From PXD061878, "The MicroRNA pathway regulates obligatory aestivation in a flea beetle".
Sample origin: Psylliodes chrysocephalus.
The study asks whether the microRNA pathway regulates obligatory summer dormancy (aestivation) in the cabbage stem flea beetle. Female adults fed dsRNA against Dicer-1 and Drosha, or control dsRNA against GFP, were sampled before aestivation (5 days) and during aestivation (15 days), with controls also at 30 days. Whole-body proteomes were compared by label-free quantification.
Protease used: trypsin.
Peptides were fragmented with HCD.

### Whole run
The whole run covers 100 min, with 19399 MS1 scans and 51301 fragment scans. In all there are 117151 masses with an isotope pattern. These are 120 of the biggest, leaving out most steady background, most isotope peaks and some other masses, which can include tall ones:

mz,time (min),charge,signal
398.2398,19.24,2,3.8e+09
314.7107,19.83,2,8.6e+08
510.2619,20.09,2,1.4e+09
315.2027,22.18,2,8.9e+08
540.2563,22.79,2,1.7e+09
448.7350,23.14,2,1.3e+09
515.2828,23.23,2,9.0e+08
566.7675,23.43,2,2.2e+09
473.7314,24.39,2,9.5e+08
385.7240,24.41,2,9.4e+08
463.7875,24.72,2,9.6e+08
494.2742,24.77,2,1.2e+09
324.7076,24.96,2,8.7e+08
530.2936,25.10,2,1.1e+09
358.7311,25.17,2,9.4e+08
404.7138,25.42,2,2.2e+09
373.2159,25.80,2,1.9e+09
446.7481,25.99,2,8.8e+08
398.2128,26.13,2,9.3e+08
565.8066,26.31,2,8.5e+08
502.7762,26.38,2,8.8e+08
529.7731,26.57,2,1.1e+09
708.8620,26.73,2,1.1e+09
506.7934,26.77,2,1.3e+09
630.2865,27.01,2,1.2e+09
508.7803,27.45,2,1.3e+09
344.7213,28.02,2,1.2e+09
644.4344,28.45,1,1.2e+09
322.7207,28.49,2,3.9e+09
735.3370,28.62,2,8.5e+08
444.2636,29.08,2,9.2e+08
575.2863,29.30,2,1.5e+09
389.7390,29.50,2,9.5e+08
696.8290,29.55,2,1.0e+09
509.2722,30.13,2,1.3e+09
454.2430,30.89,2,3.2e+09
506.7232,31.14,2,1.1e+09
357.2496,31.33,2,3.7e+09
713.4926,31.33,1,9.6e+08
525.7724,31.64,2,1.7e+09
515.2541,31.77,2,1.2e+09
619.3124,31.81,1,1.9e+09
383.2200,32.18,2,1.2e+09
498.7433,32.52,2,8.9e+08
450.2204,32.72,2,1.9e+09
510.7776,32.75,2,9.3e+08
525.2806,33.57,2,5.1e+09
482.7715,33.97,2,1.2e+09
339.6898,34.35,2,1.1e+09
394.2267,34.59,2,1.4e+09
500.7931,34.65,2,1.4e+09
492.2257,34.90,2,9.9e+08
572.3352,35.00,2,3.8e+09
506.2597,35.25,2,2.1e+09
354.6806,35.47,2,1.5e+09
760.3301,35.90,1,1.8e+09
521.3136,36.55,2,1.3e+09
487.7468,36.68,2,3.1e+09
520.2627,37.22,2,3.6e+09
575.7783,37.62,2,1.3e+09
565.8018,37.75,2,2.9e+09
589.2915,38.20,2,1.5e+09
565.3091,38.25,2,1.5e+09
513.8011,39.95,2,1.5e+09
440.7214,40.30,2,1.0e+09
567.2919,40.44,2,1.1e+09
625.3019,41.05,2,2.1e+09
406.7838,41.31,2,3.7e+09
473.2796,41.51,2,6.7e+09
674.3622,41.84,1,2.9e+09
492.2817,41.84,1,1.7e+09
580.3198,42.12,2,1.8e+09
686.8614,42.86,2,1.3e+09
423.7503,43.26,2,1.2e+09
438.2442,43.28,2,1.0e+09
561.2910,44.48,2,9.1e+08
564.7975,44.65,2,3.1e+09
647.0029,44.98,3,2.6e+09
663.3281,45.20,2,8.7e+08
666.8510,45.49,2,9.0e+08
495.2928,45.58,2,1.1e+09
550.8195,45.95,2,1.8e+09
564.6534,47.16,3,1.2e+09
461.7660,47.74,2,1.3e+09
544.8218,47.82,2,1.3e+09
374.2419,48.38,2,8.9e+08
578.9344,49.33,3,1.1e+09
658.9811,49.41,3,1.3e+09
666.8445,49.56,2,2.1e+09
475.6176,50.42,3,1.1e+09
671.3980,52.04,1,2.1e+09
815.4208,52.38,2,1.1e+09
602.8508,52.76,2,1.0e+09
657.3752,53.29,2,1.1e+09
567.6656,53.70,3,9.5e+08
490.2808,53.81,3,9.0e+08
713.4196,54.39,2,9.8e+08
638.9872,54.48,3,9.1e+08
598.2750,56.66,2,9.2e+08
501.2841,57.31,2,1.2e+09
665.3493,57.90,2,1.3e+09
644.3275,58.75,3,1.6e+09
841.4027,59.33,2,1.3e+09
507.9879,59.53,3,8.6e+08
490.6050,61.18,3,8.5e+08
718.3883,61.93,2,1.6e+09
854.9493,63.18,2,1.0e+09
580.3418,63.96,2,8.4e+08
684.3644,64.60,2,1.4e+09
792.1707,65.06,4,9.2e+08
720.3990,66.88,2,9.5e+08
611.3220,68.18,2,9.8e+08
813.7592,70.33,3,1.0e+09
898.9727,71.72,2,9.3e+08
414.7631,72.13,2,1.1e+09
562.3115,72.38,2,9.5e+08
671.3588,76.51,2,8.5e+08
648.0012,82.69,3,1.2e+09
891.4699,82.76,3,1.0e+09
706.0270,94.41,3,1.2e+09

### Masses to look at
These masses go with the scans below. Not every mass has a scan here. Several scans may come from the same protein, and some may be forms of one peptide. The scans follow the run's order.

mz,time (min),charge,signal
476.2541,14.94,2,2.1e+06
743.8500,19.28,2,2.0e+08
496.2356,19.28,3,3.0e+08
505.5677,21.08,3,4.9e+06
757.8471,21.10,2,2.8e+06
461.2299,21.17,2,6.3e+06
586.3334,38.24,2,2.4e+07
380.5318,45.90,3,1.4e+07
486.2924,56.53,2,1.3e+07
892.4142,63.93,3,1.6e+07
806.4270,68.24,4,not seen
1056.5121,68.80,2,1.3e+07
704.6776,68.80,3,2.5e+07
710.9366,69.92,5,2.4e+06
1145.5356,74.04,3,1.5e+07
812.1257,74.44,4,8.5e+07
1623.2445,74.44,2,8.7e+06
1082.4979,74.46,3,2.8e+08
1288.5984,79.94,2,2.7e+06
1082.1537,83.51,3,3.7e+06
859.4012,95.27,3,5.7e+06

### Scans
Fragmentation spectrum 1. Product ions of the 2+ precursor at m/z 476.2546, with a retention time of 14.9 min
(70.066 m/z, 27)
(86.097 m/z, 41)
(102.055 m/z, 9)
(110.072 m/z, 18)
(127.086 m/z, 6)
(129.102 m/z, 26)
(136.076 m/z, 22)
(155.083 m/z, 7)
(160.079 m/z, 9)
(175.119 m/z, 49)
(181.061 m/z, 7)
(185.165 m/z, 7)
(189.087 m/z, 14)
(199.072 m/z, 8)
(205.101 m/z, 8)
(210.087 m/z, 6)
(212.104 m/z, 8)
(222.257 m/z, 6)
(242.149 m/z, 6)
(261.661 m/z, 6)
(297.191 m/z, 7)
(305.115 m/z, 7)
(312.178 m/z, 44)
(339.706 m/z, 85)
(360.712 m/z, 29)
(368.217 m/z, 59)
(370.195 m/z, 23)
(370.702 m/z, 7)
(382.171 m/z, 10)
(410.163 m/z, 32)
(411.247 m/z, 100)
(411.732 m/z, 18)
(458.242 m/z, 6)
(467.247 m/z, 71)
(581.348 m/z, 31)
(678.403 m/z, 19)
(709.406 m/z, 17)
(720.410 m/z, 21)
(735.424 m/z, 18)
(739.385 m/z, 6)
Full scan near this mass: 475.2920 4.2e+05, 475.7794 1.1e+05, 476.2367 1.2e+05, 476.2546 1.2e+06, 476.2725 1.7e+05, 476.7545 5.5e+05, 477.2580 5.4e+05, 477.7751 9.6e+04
Peptide call: ESGPGIVHR
Reliability: near certain, 99%
Other contenders: none close
Fragment annotation:
(70.066 m/z, 27) imm. P
(86.097 m/z, 41) imm. L/I
(102.055 m/z, 9) a1
(110.072 m/z, 18) imm. H
(127.086 m/z, 6) GP-CO internal
(129.102 m/z, 26) unknown
(136.076 m/z, 22) unknown
(155.083 m/z, 7) GP internal
(160.079 m/z, 9) unknown
(175.119 m/z, 49) y1
(181.061 m/z, 7) unknown
(185.165 m/z, 7) unknown
(189.087 m/z, 14) a2
(199.072 m/z, 8) b2-H2O
(205.101 m/z, 8) unknown
(210.087 m/z, 6) unknown
(212.104 m/z, 8) GPG internal
(222.257 m/z, 6) unknown
(242.149 m/z, 6) unknown
(261.661 m/z, 6) unknown
(297.191 m/z, 7) unknown
(305.115 m/z, 7) unknown
(312.178 m/z, 44) y2
(339.706 m/z, 85) y6^2
(360.712 m/z, 29) unknown
(368.217 m/z, 59) y7^2
(370.195 m/z, 23) unknown
(370.702 m/z, 7) unknown
(382.171 m/z, 10) unknown
(410.163 m/z, 32) b5-H2O
(411.247 m/z, 100) y3
(411.732 m/z, 18) y8^2
(458.242 m/z, 6) unknown
(467.247 m/z, 71) parent-H2O^2
(581.348 m/z, 31) y5
(678.403 m/z, 19) y6
(709.406 m/z, 17) unknown
(720.410 m/z, 21) unknown
(735.424 m/z, 18) y7
(739.385 m/z, 6) unknown

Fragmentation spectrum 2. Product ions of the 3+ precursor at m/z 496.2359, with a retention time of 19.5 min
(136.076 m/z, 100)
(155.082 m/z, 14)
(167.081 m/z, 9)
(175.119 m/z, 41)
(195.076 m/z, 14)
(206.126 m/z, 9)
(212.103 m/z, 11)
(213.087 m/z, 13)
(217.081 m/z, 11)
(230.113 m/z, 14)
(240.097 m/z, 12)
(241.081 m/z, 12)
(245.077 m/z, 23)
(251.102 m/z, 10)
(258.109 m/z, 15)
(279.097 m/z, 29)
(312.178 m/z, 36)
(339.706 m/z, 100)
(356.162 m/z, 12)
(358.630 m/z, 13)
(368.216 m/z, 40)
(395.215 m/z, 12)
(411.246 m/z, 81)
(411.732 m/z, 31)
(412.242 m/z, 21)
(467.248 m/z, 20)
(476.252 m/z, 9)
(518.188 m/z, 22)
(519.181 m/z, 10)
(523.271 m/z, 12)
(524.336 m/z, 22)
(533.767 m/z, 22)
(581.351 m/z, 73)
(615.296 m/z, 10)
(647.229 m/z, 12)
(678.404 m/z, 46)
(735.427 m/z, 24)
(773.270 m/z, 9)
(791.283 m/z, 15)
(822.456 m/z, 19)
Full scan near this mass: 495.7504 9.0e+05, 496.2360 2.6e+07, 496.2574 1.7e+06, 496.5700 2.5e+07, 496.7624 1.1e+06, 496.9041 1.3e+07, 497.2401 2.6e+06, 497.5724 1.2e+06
Against scan 1, this peptide measures about 535.19 Da heavier. Recurring here: that scan's y2, y3, y5, y6, y6^2, y7, y7^2 and y8^2.
Peptide call: QEYDESGPGIVHR
Reliability: near certain, 99%
Other contenders: none close
Fragment annotation:
(136.076 m/z, 100) imm. Y
(155.082 m/z, 14) GP internal
(167.081 m/z, 9) unknown
(175.119 m/z, 41) y1
(195.076 m/z, 14) unknown
(206.126 m/z, 9) y3^2
(212.103 m/z, 11) GPG internal
(213.087 m/z, 13) unknown
(217.081 m/z, 11) ES internal
(230.113 m/z, 14) a2
(240.097 m/z, 12) b2-H2O
(241.081 m/z, 12) b2-NH3
(245.077 m/z, 23) DE internal
(251.102 m/z, 10) YD-CO internal
(258.109 m/z, 15) b2
(279.097 m/z, 29) YD internal
(312.178 m/z, 36) y2
(339.706 m/z, 100) y6^2
(356.162 m/z, 12) unknown
(358.630 m/z, 13) unknown
(368.216 m/z, 40) y7^2
(395.215 m/z, 12) unknown
(411.246 m/z, 81) y3
(411.732 m/z, 31) y8^2
(412.242 m/z, 21) unknown
(467.248 m/z, 20) y9-H2O^2
(476.252 m/z, 9) y9^2
(518.188 m/z, 22) b4-H2O
(519.181 m/z, 10) unknown
(523.271 m/z, 12) unknown
(524.336 m/z, 22) unknown
(533.767 m/z, 22) y10^2
(581.351 m/z, 73) y5
(615.296 m/z, 10) y11^2
(647.229 m/z, 12) b5-H2O
(678.404 m/z, 46) y6
(735.427 m/z, 24) y7
(773.270 m/z, 9) unknown
(791.283 m/z, 15) b7-H2O
(822.456 m/z, 19) y8

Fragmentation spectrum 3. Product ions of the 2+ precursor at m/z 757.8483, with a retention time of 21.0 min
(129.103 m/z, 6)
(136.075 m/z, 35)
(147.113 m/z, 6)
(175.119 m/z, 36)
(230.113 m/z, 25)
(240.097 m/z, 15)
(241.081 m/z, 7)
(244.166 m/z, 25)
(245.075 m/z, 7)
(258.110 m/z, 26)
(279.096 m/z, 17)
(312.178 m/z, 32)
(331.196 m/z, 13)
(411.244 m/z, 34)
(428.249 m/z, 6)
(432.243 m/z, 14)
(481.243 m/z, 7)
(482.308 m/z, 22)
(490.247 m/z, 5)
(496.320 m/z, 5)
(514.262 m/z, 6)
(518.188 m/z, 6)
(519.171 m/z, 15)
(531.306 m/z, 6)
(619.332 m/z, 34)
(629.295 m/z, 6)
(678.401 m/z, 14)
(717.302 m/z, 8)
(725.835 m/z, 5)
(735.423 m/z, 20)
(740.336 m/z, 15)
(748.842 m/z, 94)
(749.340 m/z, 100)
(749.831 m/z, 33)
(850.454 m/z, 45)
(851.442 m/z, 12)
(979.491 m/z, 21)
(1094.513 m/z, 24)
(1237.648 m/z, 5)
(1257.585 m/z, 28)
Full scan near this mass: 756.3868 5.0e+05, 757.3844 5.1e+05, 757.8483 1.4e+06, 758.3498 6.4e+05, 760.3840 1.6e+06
Compared with scan 2, this peptide measures about 28.00 Da heavier. Recurring here: that scan's b2, y1, y2, y3, y6 and y7. Moved by the same mass, divided by the ion's charge: scan 2's y8 to 850.45, y9^2 to 490.25, y11^2 to 629.30.
Peptide call: QEYDES[Formyl]GPGIVHR
Reliability: very likely, 90%
Other contenders: none close
Fragment annotation:
(129.103 m/z, 6) unknown
(136.075 m/z, 35) imm. Y
(147.113 m/z, 6) unknown
(175.119 m/z, 36) y1
(230.113 m/z, 25) a2
(240.097 m/z, 15) b2-H2O
(241.081 m/z, 7) b2-NH3
(244.166 m/z, 25) unknown
(245.075 m/z, 7) DE internal
(258.110 m/z, 26) b2
(279.096 m/z, 17) YD internal
(312.178 m/z, 32) y2
(331.196 m/z, 13) y6-NH3^2
(411.244 m/z, 34) y3
(428.249 m/z, 6) unknown
(432.243 m/z, 14) unknown
(481.243 m/z, 7) y9-H2O^2
(482.308 m/z, 22) unknown
(490.247 m/z, 5) y9^2
(496.320 m/z, 5) unknown
(514.262 m/z, 6) unknown
(518.188 m/z, 6) b4-H2O
(519.171 m/z, 15) b4-NH3
(531.306 m/z, 6) unknown
(619.332 m/z, 34) unknown
(629.295 m/z, 6) y11^2
(678.401 m/z, 14) y6
(717.302 m/z, 8) unknown
(725.835 m/z, 5) unknown
(735.423 m/z, 20) y7
(740.336 m/z, 15) unknown
(748.842 m/z, 94) parent-H2O^2
(749.340 m/z, 100) parent-NH3^2
(749.831 m/z, 33) unknown
(850.454 m/z, 45) y8
(851.442 m/z, 12) unknown
(979.491 m/z, 21) y9
(1094.513 m/z, 24) y10
(1237.648 m/z, 5) unknown
(1257.585 m/z, 28) y11

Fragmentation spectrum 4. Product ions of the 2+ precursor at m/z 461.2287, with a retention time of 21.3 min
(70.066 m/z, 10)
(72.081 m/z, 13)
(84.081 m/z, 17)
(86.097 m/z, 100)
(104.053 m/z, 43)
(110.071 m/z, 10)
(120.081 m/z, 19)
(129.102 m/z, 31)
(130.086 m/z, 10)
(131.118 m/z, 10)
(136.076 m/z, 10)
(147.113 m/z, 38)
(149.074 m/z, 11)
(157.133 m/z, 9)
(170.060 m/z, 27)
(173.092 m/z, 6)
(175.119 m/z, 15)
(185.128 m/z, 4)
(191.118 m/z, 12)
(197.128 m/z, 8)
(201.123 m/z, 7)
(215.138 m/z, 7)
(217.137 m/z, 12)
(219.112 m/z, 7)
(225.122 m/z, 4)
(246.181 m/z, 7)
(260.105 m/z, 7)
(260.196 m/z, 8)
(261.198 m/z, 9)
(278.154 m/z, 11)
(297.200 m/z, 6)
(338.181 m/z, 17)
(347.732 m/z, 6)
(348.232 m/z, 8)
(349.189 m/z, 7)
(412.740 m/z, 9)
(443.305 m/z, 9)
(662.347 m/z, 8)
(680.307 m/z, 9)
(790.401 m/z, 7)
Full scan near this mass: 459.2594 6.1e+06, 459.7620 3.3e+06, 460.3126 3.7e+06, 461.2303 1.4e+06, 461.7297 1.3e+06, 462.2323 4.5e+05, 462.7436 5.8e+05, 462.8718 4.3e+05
Peptide call: MQEC[Carbamidomethyl]LLK
Reliability: long shot, 30%
Other contenders: LQEC[Carbamidomethyl]LMK - long shot, 25%
Fragment annotation for the leading candidate:
(70.066 m/z, 10) unknown
(72.081 m/z, 13) unknown
(84.081 m/z, 17) imm. K-NH3
(86.097 m/z, 100) imm. L/I
(104.053 m/z, 43) imm. M
(110.071 m/z, 10) unknown
(120.081 m/z, 19) unknown
(129.102 m/z, 31) y1-H2O
(130.086 m/z, 10) y1-NH3
(131.118 m/z, 10) unknown
(136.076 m/z, 10) unknown
(147.113 m/z, 38) y1
(149.074 m/z, 11) unknown
(157.133 m/z, 9) unknown
(170.060 m/z, 27) unknown
(173.092 m/z, 6) unknown
(175.119 m/z, 15) unknown
(185.128 m/z, 4) unknown
(191.118 m/z, 12) unknown
(197.128 m/z, 8) unknown
(201.123 m/z, 7) unknown
(215.138 m/z, 7) unknown
(217.137 m/z, 12) unknown
(219.112 m/z, 7) unknown
(225.122 m/z, 4) unknown
(246.181 m/z, 7) unknown
(260.105 m/z, 7) b2
(260.196 m/z, 8) y2
(261.198 m/z, 9) unknown
(278.154 m/z, 11) unknown
(297.200 m/z, 6) unknown
(338.181 m/z, 17) unknown
(347.732 m/z, 6) unknown
(348.232 m/z, 8) unknown
(349.189 m/z, 7) unknown
(412.740 m/z, 9) unknown
(443.305 m/z, 9) unknown
(662.347 m/z, 8) y5
(680.307 m/z, 9) unknown
(790.401 m/z, 7) y6

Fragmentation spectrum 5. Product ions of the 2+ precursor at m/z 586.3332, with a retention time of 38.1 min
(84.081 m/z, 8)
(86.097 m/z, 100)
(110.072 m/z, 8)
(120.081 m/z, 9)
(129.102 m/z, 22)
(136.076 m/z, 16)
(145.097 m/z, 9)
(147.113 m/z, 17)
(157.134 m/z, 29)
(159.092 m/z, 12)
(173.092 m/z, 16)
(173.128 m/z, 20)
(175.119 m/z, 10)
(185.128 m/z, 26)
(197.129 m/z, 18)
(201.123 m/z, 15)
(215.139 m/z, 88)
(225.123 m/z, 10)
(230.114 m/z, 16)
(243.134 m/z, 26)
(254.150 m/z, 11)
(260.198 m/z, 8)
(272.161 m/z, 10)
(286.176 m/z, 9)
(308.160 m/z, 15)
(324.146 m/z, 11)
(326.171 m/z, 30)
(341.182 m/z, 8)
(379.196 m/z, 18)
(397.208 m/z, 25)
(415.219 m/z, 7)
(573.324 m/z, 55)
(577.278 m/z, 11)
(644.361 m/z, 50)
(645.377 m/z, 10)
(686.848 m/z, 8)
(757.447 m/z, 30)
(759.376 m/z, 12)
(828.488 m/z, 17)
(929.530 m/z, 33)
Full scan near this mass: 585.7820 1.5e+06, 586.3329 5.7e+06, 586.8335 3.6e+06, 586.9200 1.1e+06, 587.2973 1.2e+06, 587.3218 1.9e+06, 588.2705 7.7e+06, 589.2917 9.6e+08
Peptide call: EITALAPS[Formyl]TIK
Reliability: likely, 65%
Other contenders: EITALAPST[Formyl]IK - long shot, 25%
Fragment annotation for the leading candidate:
(84.081 m/z, 8) imm. K-NH3
(86.097 m/z, 100) imm. L/I
(110.072 m/z, 8) unknown
(120.081 m/z, 9) unknown
(129.102 m/z, 22) y1-H2O
(136.076 m/z, 16) unknown
(145.097 m/z, 9) TA-CO internal
(147.113 m/z, 17) y1
(157.134 m/z, 29) AL-CO internal
(159.092 m/z, 12) unknown
(173.092 m/z, 16) TA internal
(173.128 m/z, 20) unknown
(175.119 m/z, 10) unknown
(185.128 m/z, 26) AL internal
(197.129 m/z, 18) unknown
(201.123 m/z, 15) unknown
(215.139 m/z, 88) a2
(225.123 m/z, 10) b2-H2O
(230.114 m/z, 16) unknown
(243.134 m/z, 26) b2
(254.150 m/z, 11) unknown
(260.198 m/z, 8) y2
(272.161 m/z, 10) unknown
(286.176 m/z, 9) ITA internal
(308.160 m/z, 15) unknown
(324.146 m/z, 11) unknown
(326.171 m/z, 30) b3-H2O
(341.182 m/z, 8) unknown
(379.196 m/z, 18) unknown
(397.208 m/z, 25) b4-H2O
(415.219 m/z, 7) b4
(573.324 m/z, 55) y5
(577.278 m/z, 11) unknown
(644.361 m/z, 50) y6
(645.377 m/z, 10) unknown
(686.848 m/z, 8) unknown
(757.447 m/z, 30) y7
(759.376 m/z, 12) unknown
(828.488 m/z, 17) y8
(929.530 m/z, 33) y9

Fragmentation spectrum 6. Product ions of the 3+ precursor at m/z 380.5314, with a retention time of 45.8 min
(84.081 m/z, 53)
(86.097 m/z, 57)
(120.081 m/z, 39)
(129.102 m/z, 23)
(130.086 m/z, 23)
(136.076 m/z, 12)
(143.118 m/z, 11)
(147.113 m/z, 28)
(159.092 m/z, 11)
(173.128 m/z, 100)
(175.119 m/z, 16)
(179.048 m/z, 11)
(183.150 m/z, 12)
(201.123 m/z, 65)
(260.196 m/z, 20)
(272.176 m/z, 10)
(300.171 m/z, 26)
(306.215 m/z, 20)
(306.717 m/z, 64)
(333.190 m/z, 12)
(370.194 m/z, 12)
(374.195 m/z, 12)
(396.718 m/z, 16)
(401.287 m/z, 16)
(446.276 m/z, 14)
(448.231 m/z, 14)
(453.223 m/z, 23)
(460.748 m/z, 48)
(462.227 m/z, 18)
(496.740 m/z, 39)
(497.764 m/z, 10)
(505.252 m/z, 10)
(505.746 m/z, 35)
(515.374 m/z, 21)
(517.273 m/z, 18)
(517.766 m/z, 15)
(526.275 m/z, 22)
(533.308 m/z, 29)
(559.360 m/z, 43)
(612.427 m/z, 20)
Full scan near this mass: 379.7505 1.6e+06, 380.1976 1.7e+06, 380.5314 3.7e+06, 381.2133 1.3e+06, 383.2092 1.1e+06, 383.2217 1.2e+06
Peptide call: no confident match

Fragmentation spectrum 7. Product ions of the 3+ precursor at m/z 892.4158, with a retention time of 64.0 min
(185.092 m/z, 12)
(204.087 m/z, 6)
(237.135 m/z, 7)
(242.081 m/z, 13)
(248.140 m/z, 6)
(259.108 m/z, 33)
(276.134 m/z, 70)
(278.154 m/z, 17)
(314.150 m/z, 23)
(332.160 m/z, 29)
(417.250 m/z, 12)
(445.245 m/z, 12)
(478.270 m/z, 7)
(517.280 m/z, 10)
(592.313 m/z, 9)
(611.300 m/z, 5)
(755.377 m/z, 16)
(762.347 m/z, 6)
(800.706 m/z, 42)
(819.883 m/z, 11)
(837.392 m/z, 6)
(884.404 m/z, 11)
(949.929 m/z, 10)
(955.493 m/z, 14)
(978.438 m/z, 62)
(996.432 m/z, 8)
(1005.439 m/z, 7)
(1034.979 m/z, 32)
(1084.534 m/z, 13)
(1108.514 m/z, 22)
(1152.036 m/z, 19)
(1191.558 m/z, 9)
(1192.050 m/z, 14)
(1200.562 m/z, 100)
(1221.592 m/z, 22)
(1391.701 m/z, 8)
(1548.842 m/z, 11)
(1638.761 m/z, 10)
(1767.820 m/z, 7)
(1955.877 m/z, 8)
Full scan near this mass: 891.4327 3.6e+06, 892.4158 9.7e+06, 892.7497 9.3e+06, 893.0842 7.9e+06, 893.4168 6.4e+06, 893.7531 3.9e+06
Peptide call: FQPSFLGMESC[Carbamidomethyl]GIHETVYNSIMK
Reliability: near certain, 99%
Other contenders: none close
Fragment annotation:
(185.092 m/z, 12) PS internal
(204.087 m/z, 6) unknown
(237.135 m/z, 7) unknown
(242.081 m/z, 13) unknown
(248.140 m/z, 6) a2
(259.108 m/z, 33) b2-NH3
(276.134 m/z, 70) b2
(278.154 m/z, 17) y2
(314.150 m/z, 23) PSF-H2O internal
(332.160 m/z, 29) PSF internal
(417.250 m/z, 12) unknown
(445.245 m/z, 12) PSFL internal
(478.270 m/z, 7) y4
(517.280 m/z, 10) unknown
(592.313 m/z, 9) y5
(611.300 m/z, 5) y10^2
(755.377 m/z, 16) y6
(762.347 m/z, 6) unknown
(800.706 m/z, 42) y21^3
(819.883 m/z, 11) y14^2
(837.392 m/z, 6) unknown
(884.404 m/z, 11) y15^2
(949.929 m/z, 10) y16^2
(955.493 m/z, 14) y8
(978.438 m/z, 62) y17^2
(996.432 m/z, 8) unknown
(1005.439 m/z, 7) unknown
(1034.979 m/z, 32) y18^2
(1084.534 m/z, 13) y9
(1108.514 m/z, 22) y19^2
(1152.036 m/z, 19) y20^2
(1191.558 m/z, 9) y21-H2O^2
(1192.050 m/z, 14) y21-NH3^2
(1200.562 m/z, 100) y21^2
(1221.592 m/z, 22) y10
(1391.701 m/z, 8) y12
(1548.842 m/z, 11) unknown
(1638.761 m/z, 10) y14
(1767.820 m/z, 7) y15
(1955.877 m/z, 8) y17

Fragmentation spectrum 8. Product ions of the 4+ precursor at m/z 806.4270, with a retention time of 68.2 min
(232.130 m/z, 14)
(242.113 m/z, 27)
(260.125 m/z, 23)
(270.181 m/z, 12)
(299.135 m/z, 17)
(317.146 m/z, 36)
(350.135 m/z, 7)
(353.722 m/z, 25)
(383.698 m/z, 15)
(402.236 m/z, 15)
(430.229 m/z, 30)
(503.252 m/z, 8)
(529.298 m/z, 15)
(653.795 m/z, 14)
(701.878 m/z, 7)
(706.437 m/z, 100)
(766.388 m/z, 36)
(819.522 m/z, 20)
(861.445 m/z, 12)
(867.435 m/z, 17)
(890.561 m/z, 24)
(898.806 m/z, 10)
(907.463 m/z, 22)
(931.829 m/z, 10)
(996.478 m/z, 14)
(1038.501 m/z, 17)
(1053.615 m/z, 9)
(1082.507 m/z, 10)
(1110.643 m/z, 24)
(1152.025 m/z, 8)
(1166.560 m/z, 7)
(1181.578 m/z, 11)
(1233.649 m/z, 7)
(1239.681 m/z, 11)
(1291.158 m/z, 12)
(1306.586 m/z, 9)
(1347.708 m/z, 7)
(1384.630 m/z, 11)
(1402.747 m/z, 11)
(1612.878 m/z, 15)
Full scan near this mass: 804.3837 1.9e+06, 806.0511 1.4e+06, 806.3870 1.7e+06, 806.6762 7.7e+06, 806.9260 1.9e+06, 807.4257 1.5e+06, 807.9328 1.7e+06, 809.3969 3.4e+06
Peptide call: [Carbamidomethyl]-TTGIVLDSGDGVTHTVPIYEGYALPHAILR
Reliability: toss-up, 40%
Other contenders: none close
Fragment annotation:
(232.130 m/z, 14) a2
(242.113 m/z, 27) b2-H2O
(260.125 m/z, 23) b2
(270.181 m/z, 12) GIV internal
(299.135 m/z, 17) b3-H2O
(317.146 m/z, 36) b3
(350.135 m/z, 7) YEG internal
(353.722 m/z, 25) y6^2
(383.698 m/z, 15) unknown
(402.236 m/z, 15) a4
(430.229 m/z, 30) b4
(503.252 m/z, 8) PIYE internal
(529.298 m/z, 15) b5
(653.795 m/z, 14) unknown
(701.878 m/z, 7) y12^2
(706.437 m/z, 100) y6
(766.388 m/z, 36) unknown
(819.522 m/z, 20) y7
(861.445 m/z, 12) unknown
(867.435 m/z, 17) unknown
(890.561 m/z, 24) y8
(898.806 m/z, 10) y25^3
(907.463 m/z, 22) unknown
(931.829 m/z, 10) y26^3
(996.478 m/z, 14) unknown
(1038.501 m/z, 17) unknown
(1053.615 m/z, 9) y9
(1082.507 m/z, 10) unknown
(1110.643 m/z, 24) y10
(1152.025 m/z, 8) unknown
(1166.560 m/z, 7) unknown
(1181.578 m/z, 11) unknown
(1233.649 m/z, 7) y23^2
(1239.681 m/z, 11) y11
(1291.158 m/z, 12) y24^2
(1306.586 m/z, 9) unknown
(1347.708 m/z, 7) y25^2
(1384.630 m/z, 11) unknown
(1402.747 m/z, 11) y12
(1612.878 m/z, 15) y14

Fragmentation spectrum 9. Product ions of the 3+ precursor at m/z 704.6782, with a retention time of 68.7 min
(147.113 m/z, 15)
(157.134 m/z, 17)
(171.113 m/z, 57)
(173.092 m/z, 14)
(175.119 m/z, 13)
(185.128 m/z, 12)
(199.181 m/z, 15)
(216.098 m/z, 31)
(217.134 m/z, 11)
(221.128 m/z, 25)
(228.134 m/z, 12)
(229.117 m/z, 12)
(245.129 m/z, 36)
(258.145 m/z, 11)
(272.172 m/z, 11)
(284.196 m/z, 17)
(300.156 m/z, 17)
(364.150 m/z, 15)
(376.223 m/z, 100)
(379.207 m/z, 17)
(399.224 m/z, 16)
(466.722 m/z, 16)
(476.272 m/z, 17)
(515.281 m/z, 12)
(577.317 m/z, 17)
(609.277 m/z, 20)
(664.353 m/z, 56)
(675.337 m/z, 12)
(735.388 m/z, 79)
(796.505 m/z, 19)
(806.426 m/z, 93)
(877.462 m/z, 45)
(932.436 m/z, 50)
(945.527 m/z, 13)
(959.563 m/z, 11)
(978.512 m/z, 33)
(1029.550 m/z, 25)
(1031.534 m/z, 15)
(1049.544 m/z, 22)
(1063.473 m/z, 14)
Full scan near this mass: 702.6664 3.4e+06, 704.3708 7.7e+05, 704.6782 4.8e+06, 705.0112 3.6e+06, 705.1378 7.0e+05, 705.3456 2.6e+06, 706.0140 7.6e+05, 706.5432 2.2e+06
Peptide call: VALDFEQEMATAAASTSLEK
Reliability: near certain, 99%
Other contenders: none close
Fragment annotation:
(147.113 m/z, 15) y1
(157.134 m/z, 17) AL-CO internal
(171.113 m/z, 57) b2
(173.092 m/z, 14) AT internal
(175.119 m/z, 13) unknown
(185.128 m/z, 12) AL internal
(199.181 m/z, 15) unknown
(216.098 m/z, 31) unknown
(217.134 m/z, 11) unknown
(221.128 m/z, 25) unknown
(228.134 m/z, 12) unknown
(229.117 m/z, 12) LD internal
(245.129 m/z, 36) unknown
(258.145 m/z, 11) y2-H2O
(272.172 m/z, 11) unknown
(284.196 m/z, 17) b3
(300.156 m/z, 17) ALD internal
(364.150 m/z, 15) unknown
(376.223 m/z, 100) unknown
(379.207 m/z, 17) unknown
(399.224 m/z, 16) b4
(466.722 m/z, 16) unknown
(476.272 m/z, 17) y4
(515.281 m/z, 12) unknown
(577.317 m/z, 17) y5
(609.277 m/z, 20) unknown
(664.353 m/z, 56) y6
(675.337 m/z, 12) b6
(735.388 m/z, 79) y7
(796.505 m/z, 19) unknown
(806.426 m/z, 93) y8
(877.462 m/z, 45) y9
(932.436 m/z, 50) b8
(945.527 m/z, 13) unknown
(959.563 m/z, 11) unknown
(978.512 m/z, 33) y10
(1029.550 m/z, 25) unknown
(1031.534 m/z, 15) y11-H2O
(1049.544 m/z, 22) y11
(1063.473 m/z, 14) b9

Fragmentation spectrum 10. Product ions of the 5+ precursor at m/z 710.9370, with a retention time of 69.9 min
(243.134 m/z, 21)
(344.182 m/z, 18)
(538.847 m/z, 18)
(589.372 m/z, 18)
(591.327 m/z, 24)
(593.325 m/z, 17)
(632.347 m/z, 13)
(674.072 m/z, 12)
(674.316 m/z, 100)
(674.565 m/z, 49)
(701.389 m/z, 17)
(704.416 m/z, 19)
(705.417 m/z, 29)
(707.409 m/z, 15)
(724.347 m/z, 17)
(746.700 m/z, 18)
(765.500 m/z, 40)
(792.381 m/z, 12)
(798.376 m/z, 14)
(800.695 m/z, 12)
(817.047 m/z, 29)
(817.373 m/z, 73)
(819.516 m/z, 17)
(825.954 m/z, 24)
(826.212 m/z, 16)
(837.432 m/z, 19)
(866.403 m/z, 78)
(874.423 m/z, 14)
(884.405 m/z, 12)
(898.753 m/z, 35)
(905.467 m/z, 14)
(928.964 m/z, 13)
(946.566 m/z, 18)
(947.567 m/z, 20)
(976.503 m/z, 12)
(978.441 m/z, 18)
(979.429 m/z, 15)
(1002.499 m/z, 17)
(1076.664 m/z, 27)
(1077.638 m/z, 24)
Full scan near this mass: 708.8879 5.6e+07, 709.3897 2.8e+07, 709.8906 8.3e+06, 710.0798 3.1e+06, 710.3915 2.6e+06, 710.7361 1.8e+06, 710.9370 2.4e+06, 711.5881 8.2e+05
Peptide call: FRC[Carbamidomethyl]PEALFQPSFLGMESC[Carbamidomethyl]GIHETVYNSIMK via the M+2 peak
Reliability: long shot, 35%
Other contenders: none close
Fragment annotation:
(243.134 m/z, 21) unknown
(344.182 m/z, 18) unknown
(538.847 m/z, 18) unknown
(589.372 m/z, 18) unknown
(591.327 m/z, 24) unknown
(593.325 m/z, 17) unknown
(632.347 m/z, 13) unknown
(674.072 m/z, 12) unknown
(674.316 m/z, 100) unknown
(674.565 m/z, 49) unknown
(701.389 m/z, 17) unknown
(704.416 m/z, 19) unknown
(705.417 m/z, 29) unknown
(707.409 m/z, 15) unknown
(724.347 m/z, 17) unknown
(746.700 m/z, 18) unknown
(765.500 m/z, 40) unknown
(792.381 m/z, 12) unknown
(798.376 m/z, 14) unknown
(800.695 m/z, 12) y21^3
(817.047 m/z, 29) unknown
(817.373 m/z, 73) unknown
(819.516 m/z, 17) unknown
(825.954 m/z, 24) unknown
(826.212 m/z, 16) unknown
(837.432 m/z, 19) y7-NH3
(866.403 m/z, 78) unknown
(874.423 m/z, 14) b7
(884.405 m/z, 12) y15^2
(898.753 m/z, 35) unknown
(905.467 m/z, 14) unknown
(928.964 m/z, 13) unknown
(946.566 m/z, 18) unknown
(947.567 m/z, 20) unknown
(976.503 m/z, 12) unknown
(978.441 m/z, 18) y17^2
(979.429 m/z, 15) unknown
(1002.499 m/z, 17) unknown
(1076.664 m/z, 27) unknown
(1077.638 m/z, 24) unknown

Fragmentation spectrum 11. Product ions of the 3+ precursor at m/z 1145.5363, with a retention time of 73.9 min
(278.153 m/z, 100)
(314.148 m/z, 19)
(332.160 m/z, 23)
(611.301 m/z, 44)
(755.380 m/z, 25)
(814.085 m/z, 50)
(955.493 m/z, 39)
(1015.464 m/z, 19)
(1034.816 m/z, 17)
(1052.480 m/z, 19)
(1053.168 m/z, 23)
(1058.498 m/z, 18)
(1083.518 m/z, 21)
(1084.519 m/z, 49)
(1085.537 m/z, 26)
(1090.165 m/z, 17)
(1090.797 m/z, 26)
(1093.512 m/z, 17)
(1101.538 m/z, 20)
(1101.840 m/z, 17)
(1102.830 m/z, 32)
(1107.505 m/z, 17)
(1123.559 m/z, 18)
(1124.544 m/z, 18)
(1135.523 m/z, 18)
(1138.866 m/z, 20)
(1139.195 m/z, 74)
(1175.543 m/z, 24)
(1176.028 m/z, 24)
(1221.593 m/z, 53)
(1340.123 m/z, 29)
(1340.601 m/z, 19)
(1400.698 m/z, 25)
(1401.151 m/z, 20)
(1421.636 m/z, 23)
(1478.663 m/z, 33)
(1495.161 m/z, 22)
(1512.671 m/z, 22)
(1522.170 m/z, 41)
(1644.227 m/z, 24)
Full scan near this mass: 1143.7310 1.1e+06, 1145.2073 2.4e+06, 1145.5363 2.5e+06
Relative to scan 7, the neutral mass is about 759.36 Da heavier. Recurring here: that scan's y2, y6, y8, y9, y10 and y10^2.
Peptide call: FRCPEALFQPSFLGMESCGIHETVYNSIMK
Reliability: toss-up, 60%
Other contenders: none close
Fragment annotation:
(278.153 m/z, 100) y2
(314.148 m/z, 19) PSF-H2O internal
(332.160 m/z, 23) PSF internal
(611.301 m/z, 44) y10^2
(755.380 m/z, 25) y6
(814.085 m/z, 50) unknown
(955.493 m/z, 39) y8
(1015.464 m/z, 19) unknown
(1034.816 m/z, 17) unknown
(1052.480 m/z, 19) unknown
(1053.168 m/z, 23) unknown
(1058.498 m/z, 18) unknown
(1083.518 m/z, 21) unknown
(1084.519 m/z, 49) y9
(1085.537 m/z, 26) unknown
(1090.165 m/z, 17) unknown
(1090.797 m/z, 26) unknown
(1093.512 m/z, 17) unknown
(1101.538 m/z, 20) unknown
(1101.840 m/z, 17) unknown
(1102.830 m/z, 32) unknown
(1107.505 m/z, 17) b20^2
(1123.559 m/z, 18) unknown
(1124.544 m/z, 18) unknown
(1135.523 m/z, 18) unknown
(1138.866 m/z, 20) unknown
(1139.195 m/z, 74) unknown
(1175.543 m/z, 24) unknown
(1176.028 m/z, 24) b21^2
(1221.593 m/z, 53) y10
(1340.123 m/z, 29) unknown
(1340.601 m/z, 19) b24^2
(1400.698 m/z, 25) unknown
(1401.151 m/z, 20) unknown
(1421.636 m/z, 23) unknown
(1478.663 m/z, 33) unknown
(1495.161 m/z, 22) unknown
(1512.671 m/z, 22) unknown
(1522.170 m/z, 41) unknown
(1644.227 m/z, 24) unknown

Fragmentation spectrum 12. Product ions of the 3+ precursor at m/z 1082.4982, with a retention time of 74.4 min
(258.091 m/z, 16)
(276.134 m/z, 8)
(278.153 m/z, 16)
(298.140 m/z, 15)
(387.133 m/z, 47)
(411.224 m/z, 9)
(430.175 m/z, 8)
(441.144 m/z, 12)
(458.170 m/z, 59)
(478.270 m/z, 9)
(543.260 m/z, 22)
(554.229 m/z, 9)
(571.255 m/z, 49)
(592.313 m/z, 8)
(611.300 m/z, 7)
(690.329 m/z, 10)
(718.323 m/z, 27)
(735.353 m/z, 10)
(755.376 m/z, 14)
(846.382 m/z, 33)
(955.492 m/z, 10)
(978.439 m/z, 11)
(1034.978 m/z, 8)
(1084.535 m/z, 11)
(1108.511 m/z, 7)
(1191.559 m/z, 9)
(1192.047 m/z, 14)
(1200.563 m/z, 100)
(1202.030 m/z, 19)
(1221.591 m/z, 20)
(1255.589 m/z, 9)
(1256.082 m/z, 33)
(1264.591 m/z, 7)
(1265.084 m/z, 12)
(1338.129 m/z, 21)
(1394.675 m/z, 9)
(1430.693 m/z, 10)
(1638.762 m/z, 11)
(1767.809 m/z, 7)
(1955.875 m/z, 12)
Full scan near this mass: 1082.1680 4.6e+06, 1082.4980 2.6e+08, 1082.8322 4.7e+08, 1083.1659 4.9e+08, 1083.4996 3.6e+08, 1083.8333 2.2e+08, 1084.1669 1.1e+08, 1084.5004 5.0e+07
Compared with scan 7, the neutral mass is about 570.25 Da heavier. The peaks in common include scan 7's y10^2, y14, y15, y17, y17^2, y18^2, y19^2 and y21^2. Shifted by that mass: scan 7's b2 to 846.38 (b7 here).
Peptide call: C[Carbamidomethyl]PEALFQPSFLGMESC[Carbamidomethyl]GIHETVYNSIMK
Reliability: near certain, 99%
Other contenders: none close
Fragment annotation:
(258.091 m/z, 16) b2
(276.134 m/z, 8) FQ internal
(278.153 m/z, 16) y2
(298.140 m/z, 15) PEA internal
(387.133 m/z, 47) b3
(411.224 m/z, 9) PEAL internal
(430.175 m/z, 8) a4
(441.144 m/z, 12) unknown
(458.170 m/z, 59) b4
(478.270 m/z, 9) y4
(543.260 m/z, 22) a5
(554.229 m/z, 9) unknown
(571.255 m/z, 49) b5
(592.313 m/z, 8) y5
(611.300 m/z, 7) y10^2
(690.329 m/z, 10) a6
(718.323 m/z, 27) b6
(735.353 m/z, 10) unknown
(755.376 m/z, 14) y6
(846.382 m/z, 33) b7
(955.492 m/z, 10) y8
(978.439 m/z, 11) y17^2
(1034.978 m/z, 8) y18^2
(1084.535 m/z, 11) y9
(1108.511 m/z, 7) y19^2
(1191.559 m/z, 9) y21-H2O^2
(1192.047 m/z, 14) y21-NH3^2
(1200.563 m/z, 100) y21^2
(1202.030 m/z, 19) unknown
(1221.591 m/z, 20) y10
(1255.589 m/z, 9) y22-H2O^2
(1256.082 m/z, 33) y22-NH3^2
(1264.591 m/z, 7) y22^2
(1265.084 m/z, 12) y22^2 iso1
(1338.129 m/z, 21) y23^2
(1394.675 m/z, 9) unknown
(1430.693 m/z, 10) unknown
(1638.762 m/z, 11) y14
(1767.809 m/z, 7) y15
(1955.875 m/z, 12) y17

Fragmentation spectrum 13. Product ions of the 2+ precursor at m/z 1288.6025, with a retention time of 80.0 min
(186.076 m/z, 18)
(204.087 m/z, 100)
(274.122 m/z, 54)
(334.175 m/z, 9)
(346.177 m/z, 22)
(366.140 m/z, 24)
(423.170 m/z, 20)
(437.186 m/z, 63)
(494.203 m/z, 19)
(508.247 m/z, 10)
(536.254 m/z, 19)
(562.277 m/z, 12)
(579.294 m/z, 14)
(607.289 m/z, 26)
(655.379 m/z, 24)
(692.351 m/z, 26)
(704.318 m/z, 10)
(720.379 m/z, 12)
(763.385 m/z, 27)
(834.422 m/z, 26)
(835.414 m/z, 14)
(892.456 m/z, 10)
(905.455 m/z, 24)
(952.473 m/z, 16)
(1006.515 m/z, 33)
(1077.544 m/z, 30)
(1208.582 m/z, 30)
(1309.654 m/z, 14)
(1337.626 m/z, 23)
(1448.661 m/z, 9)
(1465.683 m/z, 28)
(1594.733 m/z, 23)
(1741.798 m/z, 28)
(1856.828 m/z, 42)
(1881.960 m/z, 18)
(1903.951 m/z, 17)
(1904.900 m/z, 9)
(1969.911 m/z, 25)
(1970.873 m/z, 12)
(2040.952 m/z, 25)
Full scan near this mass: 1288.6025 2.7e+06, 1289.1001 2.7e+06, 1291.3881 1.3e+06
Peptide call: LC[Carbamidomethyl]YVALDFEQEMATAAASTS[Formyl]LEK
Reliability: long shot, 35%
Other contenders: LC[Carbamidomethyl]YVALDFEQEMATAAAS[Formyl]TSLEK - long shot, 35%; LC[Carbamidomethyl]YVALDFEQEMATAAAST[Formyl]SLEK - long shot, 15%
Fragment annotation for the leading candidate:
(186.076 m/z, 18) unknown
(204.087 m/z, 100) unknown
(274.122 m/z, 54) b2
(334.175 m/z, 9) YVA internal
(346.177 m/z, 22) unknown
(366.140 m/z, 24) unknown
(423.170 m/z, 20) C[Carbamidomethyl]YV internal
(437.186 m/z, 63) b3
(494.203 m/z, 19) unknown
(508.247 m/z, 10) unknown
(536.254 m/z, 19) b4
(562.277 m/z, 12) unknown
(579.294 m/z, 14) a5
(607.289 m/z, 26) b5
(655.379 m/z, 24) unknown
(692.351 m/z, 26) y6
(704.318 m/z, 10) unknown
(720.379 m/z, 12) b6
(763.385 m/z, 27) y7
(834.422 m/z, 26) y8
(835.414 m/z, 14) b7
(892.456 m/z, 10) unknown
(905.455 m/z, 24) y9
(952.473 m/z, 16) unknown
(1006.515 m/z, 33) y10
(1077.544 m/z, 30) y11
(1208.582 m/z, 30) y12
(1309.654 m/z, 14) unknown
(1337.626 m/z, 23) y13
(1448.661 m/z, 9) y14-NH3
(1465.683 m/z, 28) y14
(1594.733 m/z, 23) y15
(1741.798 m/z, 28) y16
(1856.828 m/z, 42) y17
(1881.960 m/z, 18) unknown
(1903.951 m/z, 17) unknown
(1904.900 m/z, 9) unknown
(1969.911 m/z, 25) y18
(1970.873 m/z, 12) unknown
(2040.952 m/z, 25) y19

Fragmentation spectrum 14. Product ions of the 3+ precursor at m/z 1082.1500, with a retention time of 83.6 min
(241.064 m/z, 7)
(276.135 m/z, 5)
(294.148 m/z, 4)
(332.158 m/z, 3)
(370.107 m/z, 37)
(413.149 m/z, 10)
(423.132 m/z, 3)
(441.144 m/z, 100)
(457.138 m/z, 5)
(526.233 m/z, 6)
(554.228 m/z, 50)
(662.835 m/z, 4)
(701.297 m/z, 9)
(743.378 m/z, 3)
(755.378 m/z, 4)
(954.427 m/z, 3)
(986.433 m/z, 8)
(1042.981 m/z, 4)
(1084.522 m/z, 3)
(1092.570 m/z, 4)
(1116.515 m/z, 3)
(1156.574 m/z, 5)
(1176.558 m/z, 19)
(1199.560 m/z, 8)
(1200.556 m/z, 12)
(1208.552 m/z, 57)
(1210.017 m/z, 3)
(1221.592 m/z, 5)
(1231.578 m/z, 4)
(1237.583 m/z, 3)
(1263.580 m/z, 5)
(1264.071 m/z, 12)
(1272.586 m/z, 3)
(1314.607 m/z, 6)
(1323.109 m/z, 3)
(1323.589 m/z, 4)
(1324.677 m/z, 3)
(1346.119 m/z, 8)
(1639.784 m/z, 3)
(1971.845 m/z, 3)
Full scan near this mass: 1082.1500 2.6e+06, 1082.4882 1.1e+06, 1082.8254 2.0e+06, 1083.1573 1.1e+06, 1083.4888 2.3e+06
Peptide call: C[Pyro-carbamidomethyl]PEALFQPSFLGM[Oxidation]ESC[Carbamidomethyl]GIHETVYNSIMK
Reliability: long shot, 35%
Other contenders: none close
Fragment annotation:
(241.064 m/z, 7) b2
(276.135 m/z, 5) FQ internal
(294.148 m/z, 4) unknown
(332.158 m/z, 3) PSF internal
(370.107 m/z, 37) b3
(413.149 m/z, 10) a4
(423.132 m/z, 3) b4-H2O
(441.144 m/z, 100) b4
(457.138 m/z, 5) unknown
(526.233 m/z, 6) a5
(554.228 m/z, 50) b5
(662.835 m/z, 4) unknown
(701.297 m/z, 9) b6
(743.378 m/z, 3) unknown
(755.378 m/z, 4) y6
(954.427 m/z, 3) unknown
(986.433 m/z, 8) y17^2
(1042.981 m/z, 4) y18^2
(1084.522 m/z, 3) unknown
(1092.570 m/z, 4) unknown
(1116.515 m/z, 3) y19^2
(1156.574 m/z, 5) unknown
(1176.558 m/z, 19) y21-CH4SO^2
(1199.560 m/z, 8) unknown
(1200.556 m/z, 12) unknown
(1208.552 m/z, 57) y21^2
(1210.017 m/z, 3) unknown
(1221.592 m/z, 5) y10
(1231.578 m/z, 4) unknown
(1237.583 m/z, 3) unknown
(1263.580 m/z, 5) y22-H2O^2
(1264.071 m/z, 12) y22-NH3^2
(1272.586 m/z, 3) y22^2
(1314.607 m/z, 6) unknown
(1323.109 m/z, 3) unknown
(1323.589 m/z, 4) unknown
(1324.677 m/z, 3) unknown
(1346.119 m/z, 8) y23^2
(1639.784 m/z, 3) unknown
(1971.845 m/z, 3) y17

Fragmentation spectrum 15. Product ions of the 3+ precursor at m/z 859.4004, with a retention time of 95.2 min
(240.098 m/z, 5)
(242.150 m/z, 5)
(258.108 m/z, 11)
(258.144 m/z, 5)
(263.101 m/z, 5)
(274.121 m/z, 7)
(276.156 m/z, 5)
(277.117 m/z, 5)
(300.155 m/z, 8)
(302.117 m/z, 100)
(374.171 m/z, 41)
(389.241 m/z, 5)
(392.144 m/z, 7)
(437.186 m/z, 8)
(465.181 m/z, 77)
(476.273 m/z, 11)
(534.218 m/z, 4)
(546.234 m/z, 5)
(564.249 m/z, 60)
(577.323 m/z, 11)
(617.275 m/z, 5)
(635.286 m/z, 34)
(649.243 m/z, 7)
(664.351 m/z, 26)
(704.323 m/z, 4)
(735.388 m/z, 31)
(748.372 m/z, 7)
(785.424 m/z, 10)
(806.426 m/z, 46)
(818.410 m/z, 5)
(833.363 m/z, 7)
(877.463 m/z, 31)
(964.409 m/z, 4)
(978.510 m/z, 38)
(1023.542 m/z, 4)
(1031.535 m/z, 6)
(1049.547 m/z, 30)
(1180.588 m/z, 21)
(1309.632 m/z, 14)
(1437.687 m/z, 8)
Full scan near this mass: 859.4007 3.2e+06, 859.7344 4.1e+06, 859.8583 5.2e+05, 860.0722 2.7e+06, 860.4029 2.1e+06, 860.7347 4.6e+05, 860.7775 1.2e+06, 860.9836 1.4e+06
Relative to scan 9, this peptide measures about 464.17 Da heavier. Shared peaks include scan 9's y4, y5, y6, y7, y8, y9, y10 and y11. Moved by the same mass: scan 9's b2 to 635.29 (b5 here), b3 to 748.37 (b6 here).
Peptide call: [Formyl]-LC[Carbamidomethyl]YVALDFEQEMATAAASTSLEK
Reliability: very likely, 90%
Other contenders: none close
Fragment annotation:
(240.098 m/z, 5) EQ-H2O internal
(242.150 m/z, 5) unknown
(258.108 m/z, 11) EQ internal
(258.144 m/z, 5) y2-H2O
(263.101 m/z, 5) DF internal
(274.121 m/z, 7) a2
(276.156 m/z, 5) y2
(277.117 m/z, 5) FE internal
(300.155 m/z, 8) ALD internal
(302.117 m/z, 100) b2
(374.171 m/z, 41) unknown
(389.241 m/z, 5) y3
(392.144 m/z, 7) DFE internal
(437.186 m/z, 8) a3
(465.181 m/z, 77) b3
(476.273 m/z, 11) y4
(534.218 m/z, 4) FEQE internal
(546.234 m/z, 5) b4-H2O
(564.249 m/z, 60) b4
(577.323 m/z, 11) y5
(617.275 m/z, 5) b5-H2O
(635.286 m/z, 34) b5
(649.243 m/z, 7) unknown
(664.351 m/z, 26) y6
(704.323 m/z, 4) unknown
(735.388 m/z, 31) y7
(748.372 m/z, 7) b6
(785.424 m/z, 10) unknown
(806.426 m/z, 46) y8
(818.410 m/z, 5) unknown
(833.363 m/z, 7) unknown
(877.463 m/z, 31) y9
(964.409 m/z, 4) unknown
(978.510 m/z, 38) y10
(1023.542 m/z, 4) unknown
(1031.535 m/z, 6) y11-H2O
(1049.547 m/z, 30) y11
(1180.588 m/z, 21) y12
(1309.632 m/z, 14) y13
(1437.687 m/z, 8) y14

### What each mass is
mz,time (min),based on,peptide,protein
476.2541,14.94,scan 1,ESGPGIVHR,Actin (A0A9P0G364)
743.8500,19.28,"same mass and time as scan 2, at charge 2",QEYDESGPGIVHR,Actin (A0A9P0G364)
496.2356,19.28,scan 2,QEYDESGPGIVHR,Actin (A0A9P0G364)
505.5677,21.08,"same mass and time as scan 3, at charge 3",QEYDES[Formyl]GPGIVHR,Actin (A0A9P0G364)
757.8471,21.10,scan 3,QEYDES[Formyl]GPGIVHR,Actin (A0A9P0G364)
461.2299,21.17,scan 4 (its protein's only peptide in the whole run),MQEC[Carbamidomethyl]LLK (only a guess),"Uncharacterized protein (A0A9P0G7D5), if the peptide is right (rests on one peptide)"
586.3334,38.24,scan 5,EITALAPS[Formyl]TIK (site uncertain),Actin (A0A9P0G364)
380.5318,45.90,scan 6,unknown,-
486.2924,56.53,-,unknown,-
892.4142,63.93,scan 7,FQPSFLGMESC[Carbamidomethyl]GIHETVYNSIMK,Actin (A0A9P0G364)
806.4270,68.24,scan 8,[Carbamidomethyl]-TTGIVLDSGDGVTHTVPIYEGYALPHAILR (only a guess),"Actin (A0A9P0G364), if the peptide is right"
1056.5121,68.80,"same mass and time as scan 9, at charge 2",VALDFEQEMATAAASTSLEK,Actin (A0A9P0G364)
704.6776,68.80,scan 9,VALDFEQEMATAAASTSLEK,Actin (A0A9P0G364)
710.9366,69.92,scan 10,FRC[Carbamidomethyl]PEALFQPSFLGMESC[Carbamidomethyl]GIHETVYNSIMK via the M+2 peak (only a guess),"Actin (A0A9P0G364), if the peptide is right"
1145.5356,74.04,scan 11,FRCPEALFQPSFLGMESCGIHETVYNSIMK (uncertain),"Actin (A0A9P0G364), if the peptide is right"
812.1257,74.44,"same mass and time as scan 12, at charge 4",C[Carbamidomethyl]PEALFQPSFLGMESC[Carbamidomethyl]GIHETVYNSIMK,Actin (A0A9P0G364)
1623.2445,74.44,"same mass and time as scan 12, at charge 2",C[Carbamidomethyl]PEALFQPSFLGMESC[Carbamidomethyl]GIHETVYNSIMK,Actin (A0A9P0G364)
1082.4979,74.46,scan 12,C[Carbamidomethyl]PEALFQPSFLGMESC[Carbamidomethyl]GIHETVYNSIMK,Actin (A0A9P0G364)
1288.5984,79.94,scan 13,LC[Carbamidomethyl]YVALDFEQEMATAAASTS[Formyl]LEK (site uncertain),Actin (A0A9P0G364)
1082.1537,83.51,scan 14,C[Pyro-carbamidomethyl]PEALFQPSFLGM[Oxidation]ESC[Carbamidomethyl]GIHETVYNSIMK (only a guess),"Actin (A0A9P0G364), if the peptide is right"
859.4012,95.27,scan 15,[Formyl]-LC[Carbamidomethyl]YVALDFEQEMATAAASTSLEK,Actin (A0A9P0G364)

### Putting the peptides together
- Scans 1, 2, 3, 5, 7, 9, 12, 13 and 15: 7 peptides of Actin (PSYICH_LOCUS1990, A0A9P0G364). These scans cover residues 217-239, 258-285, 317-327 and 361-373 of its 376 residues. Scans 8, 10, 11 and 14 may belong here too.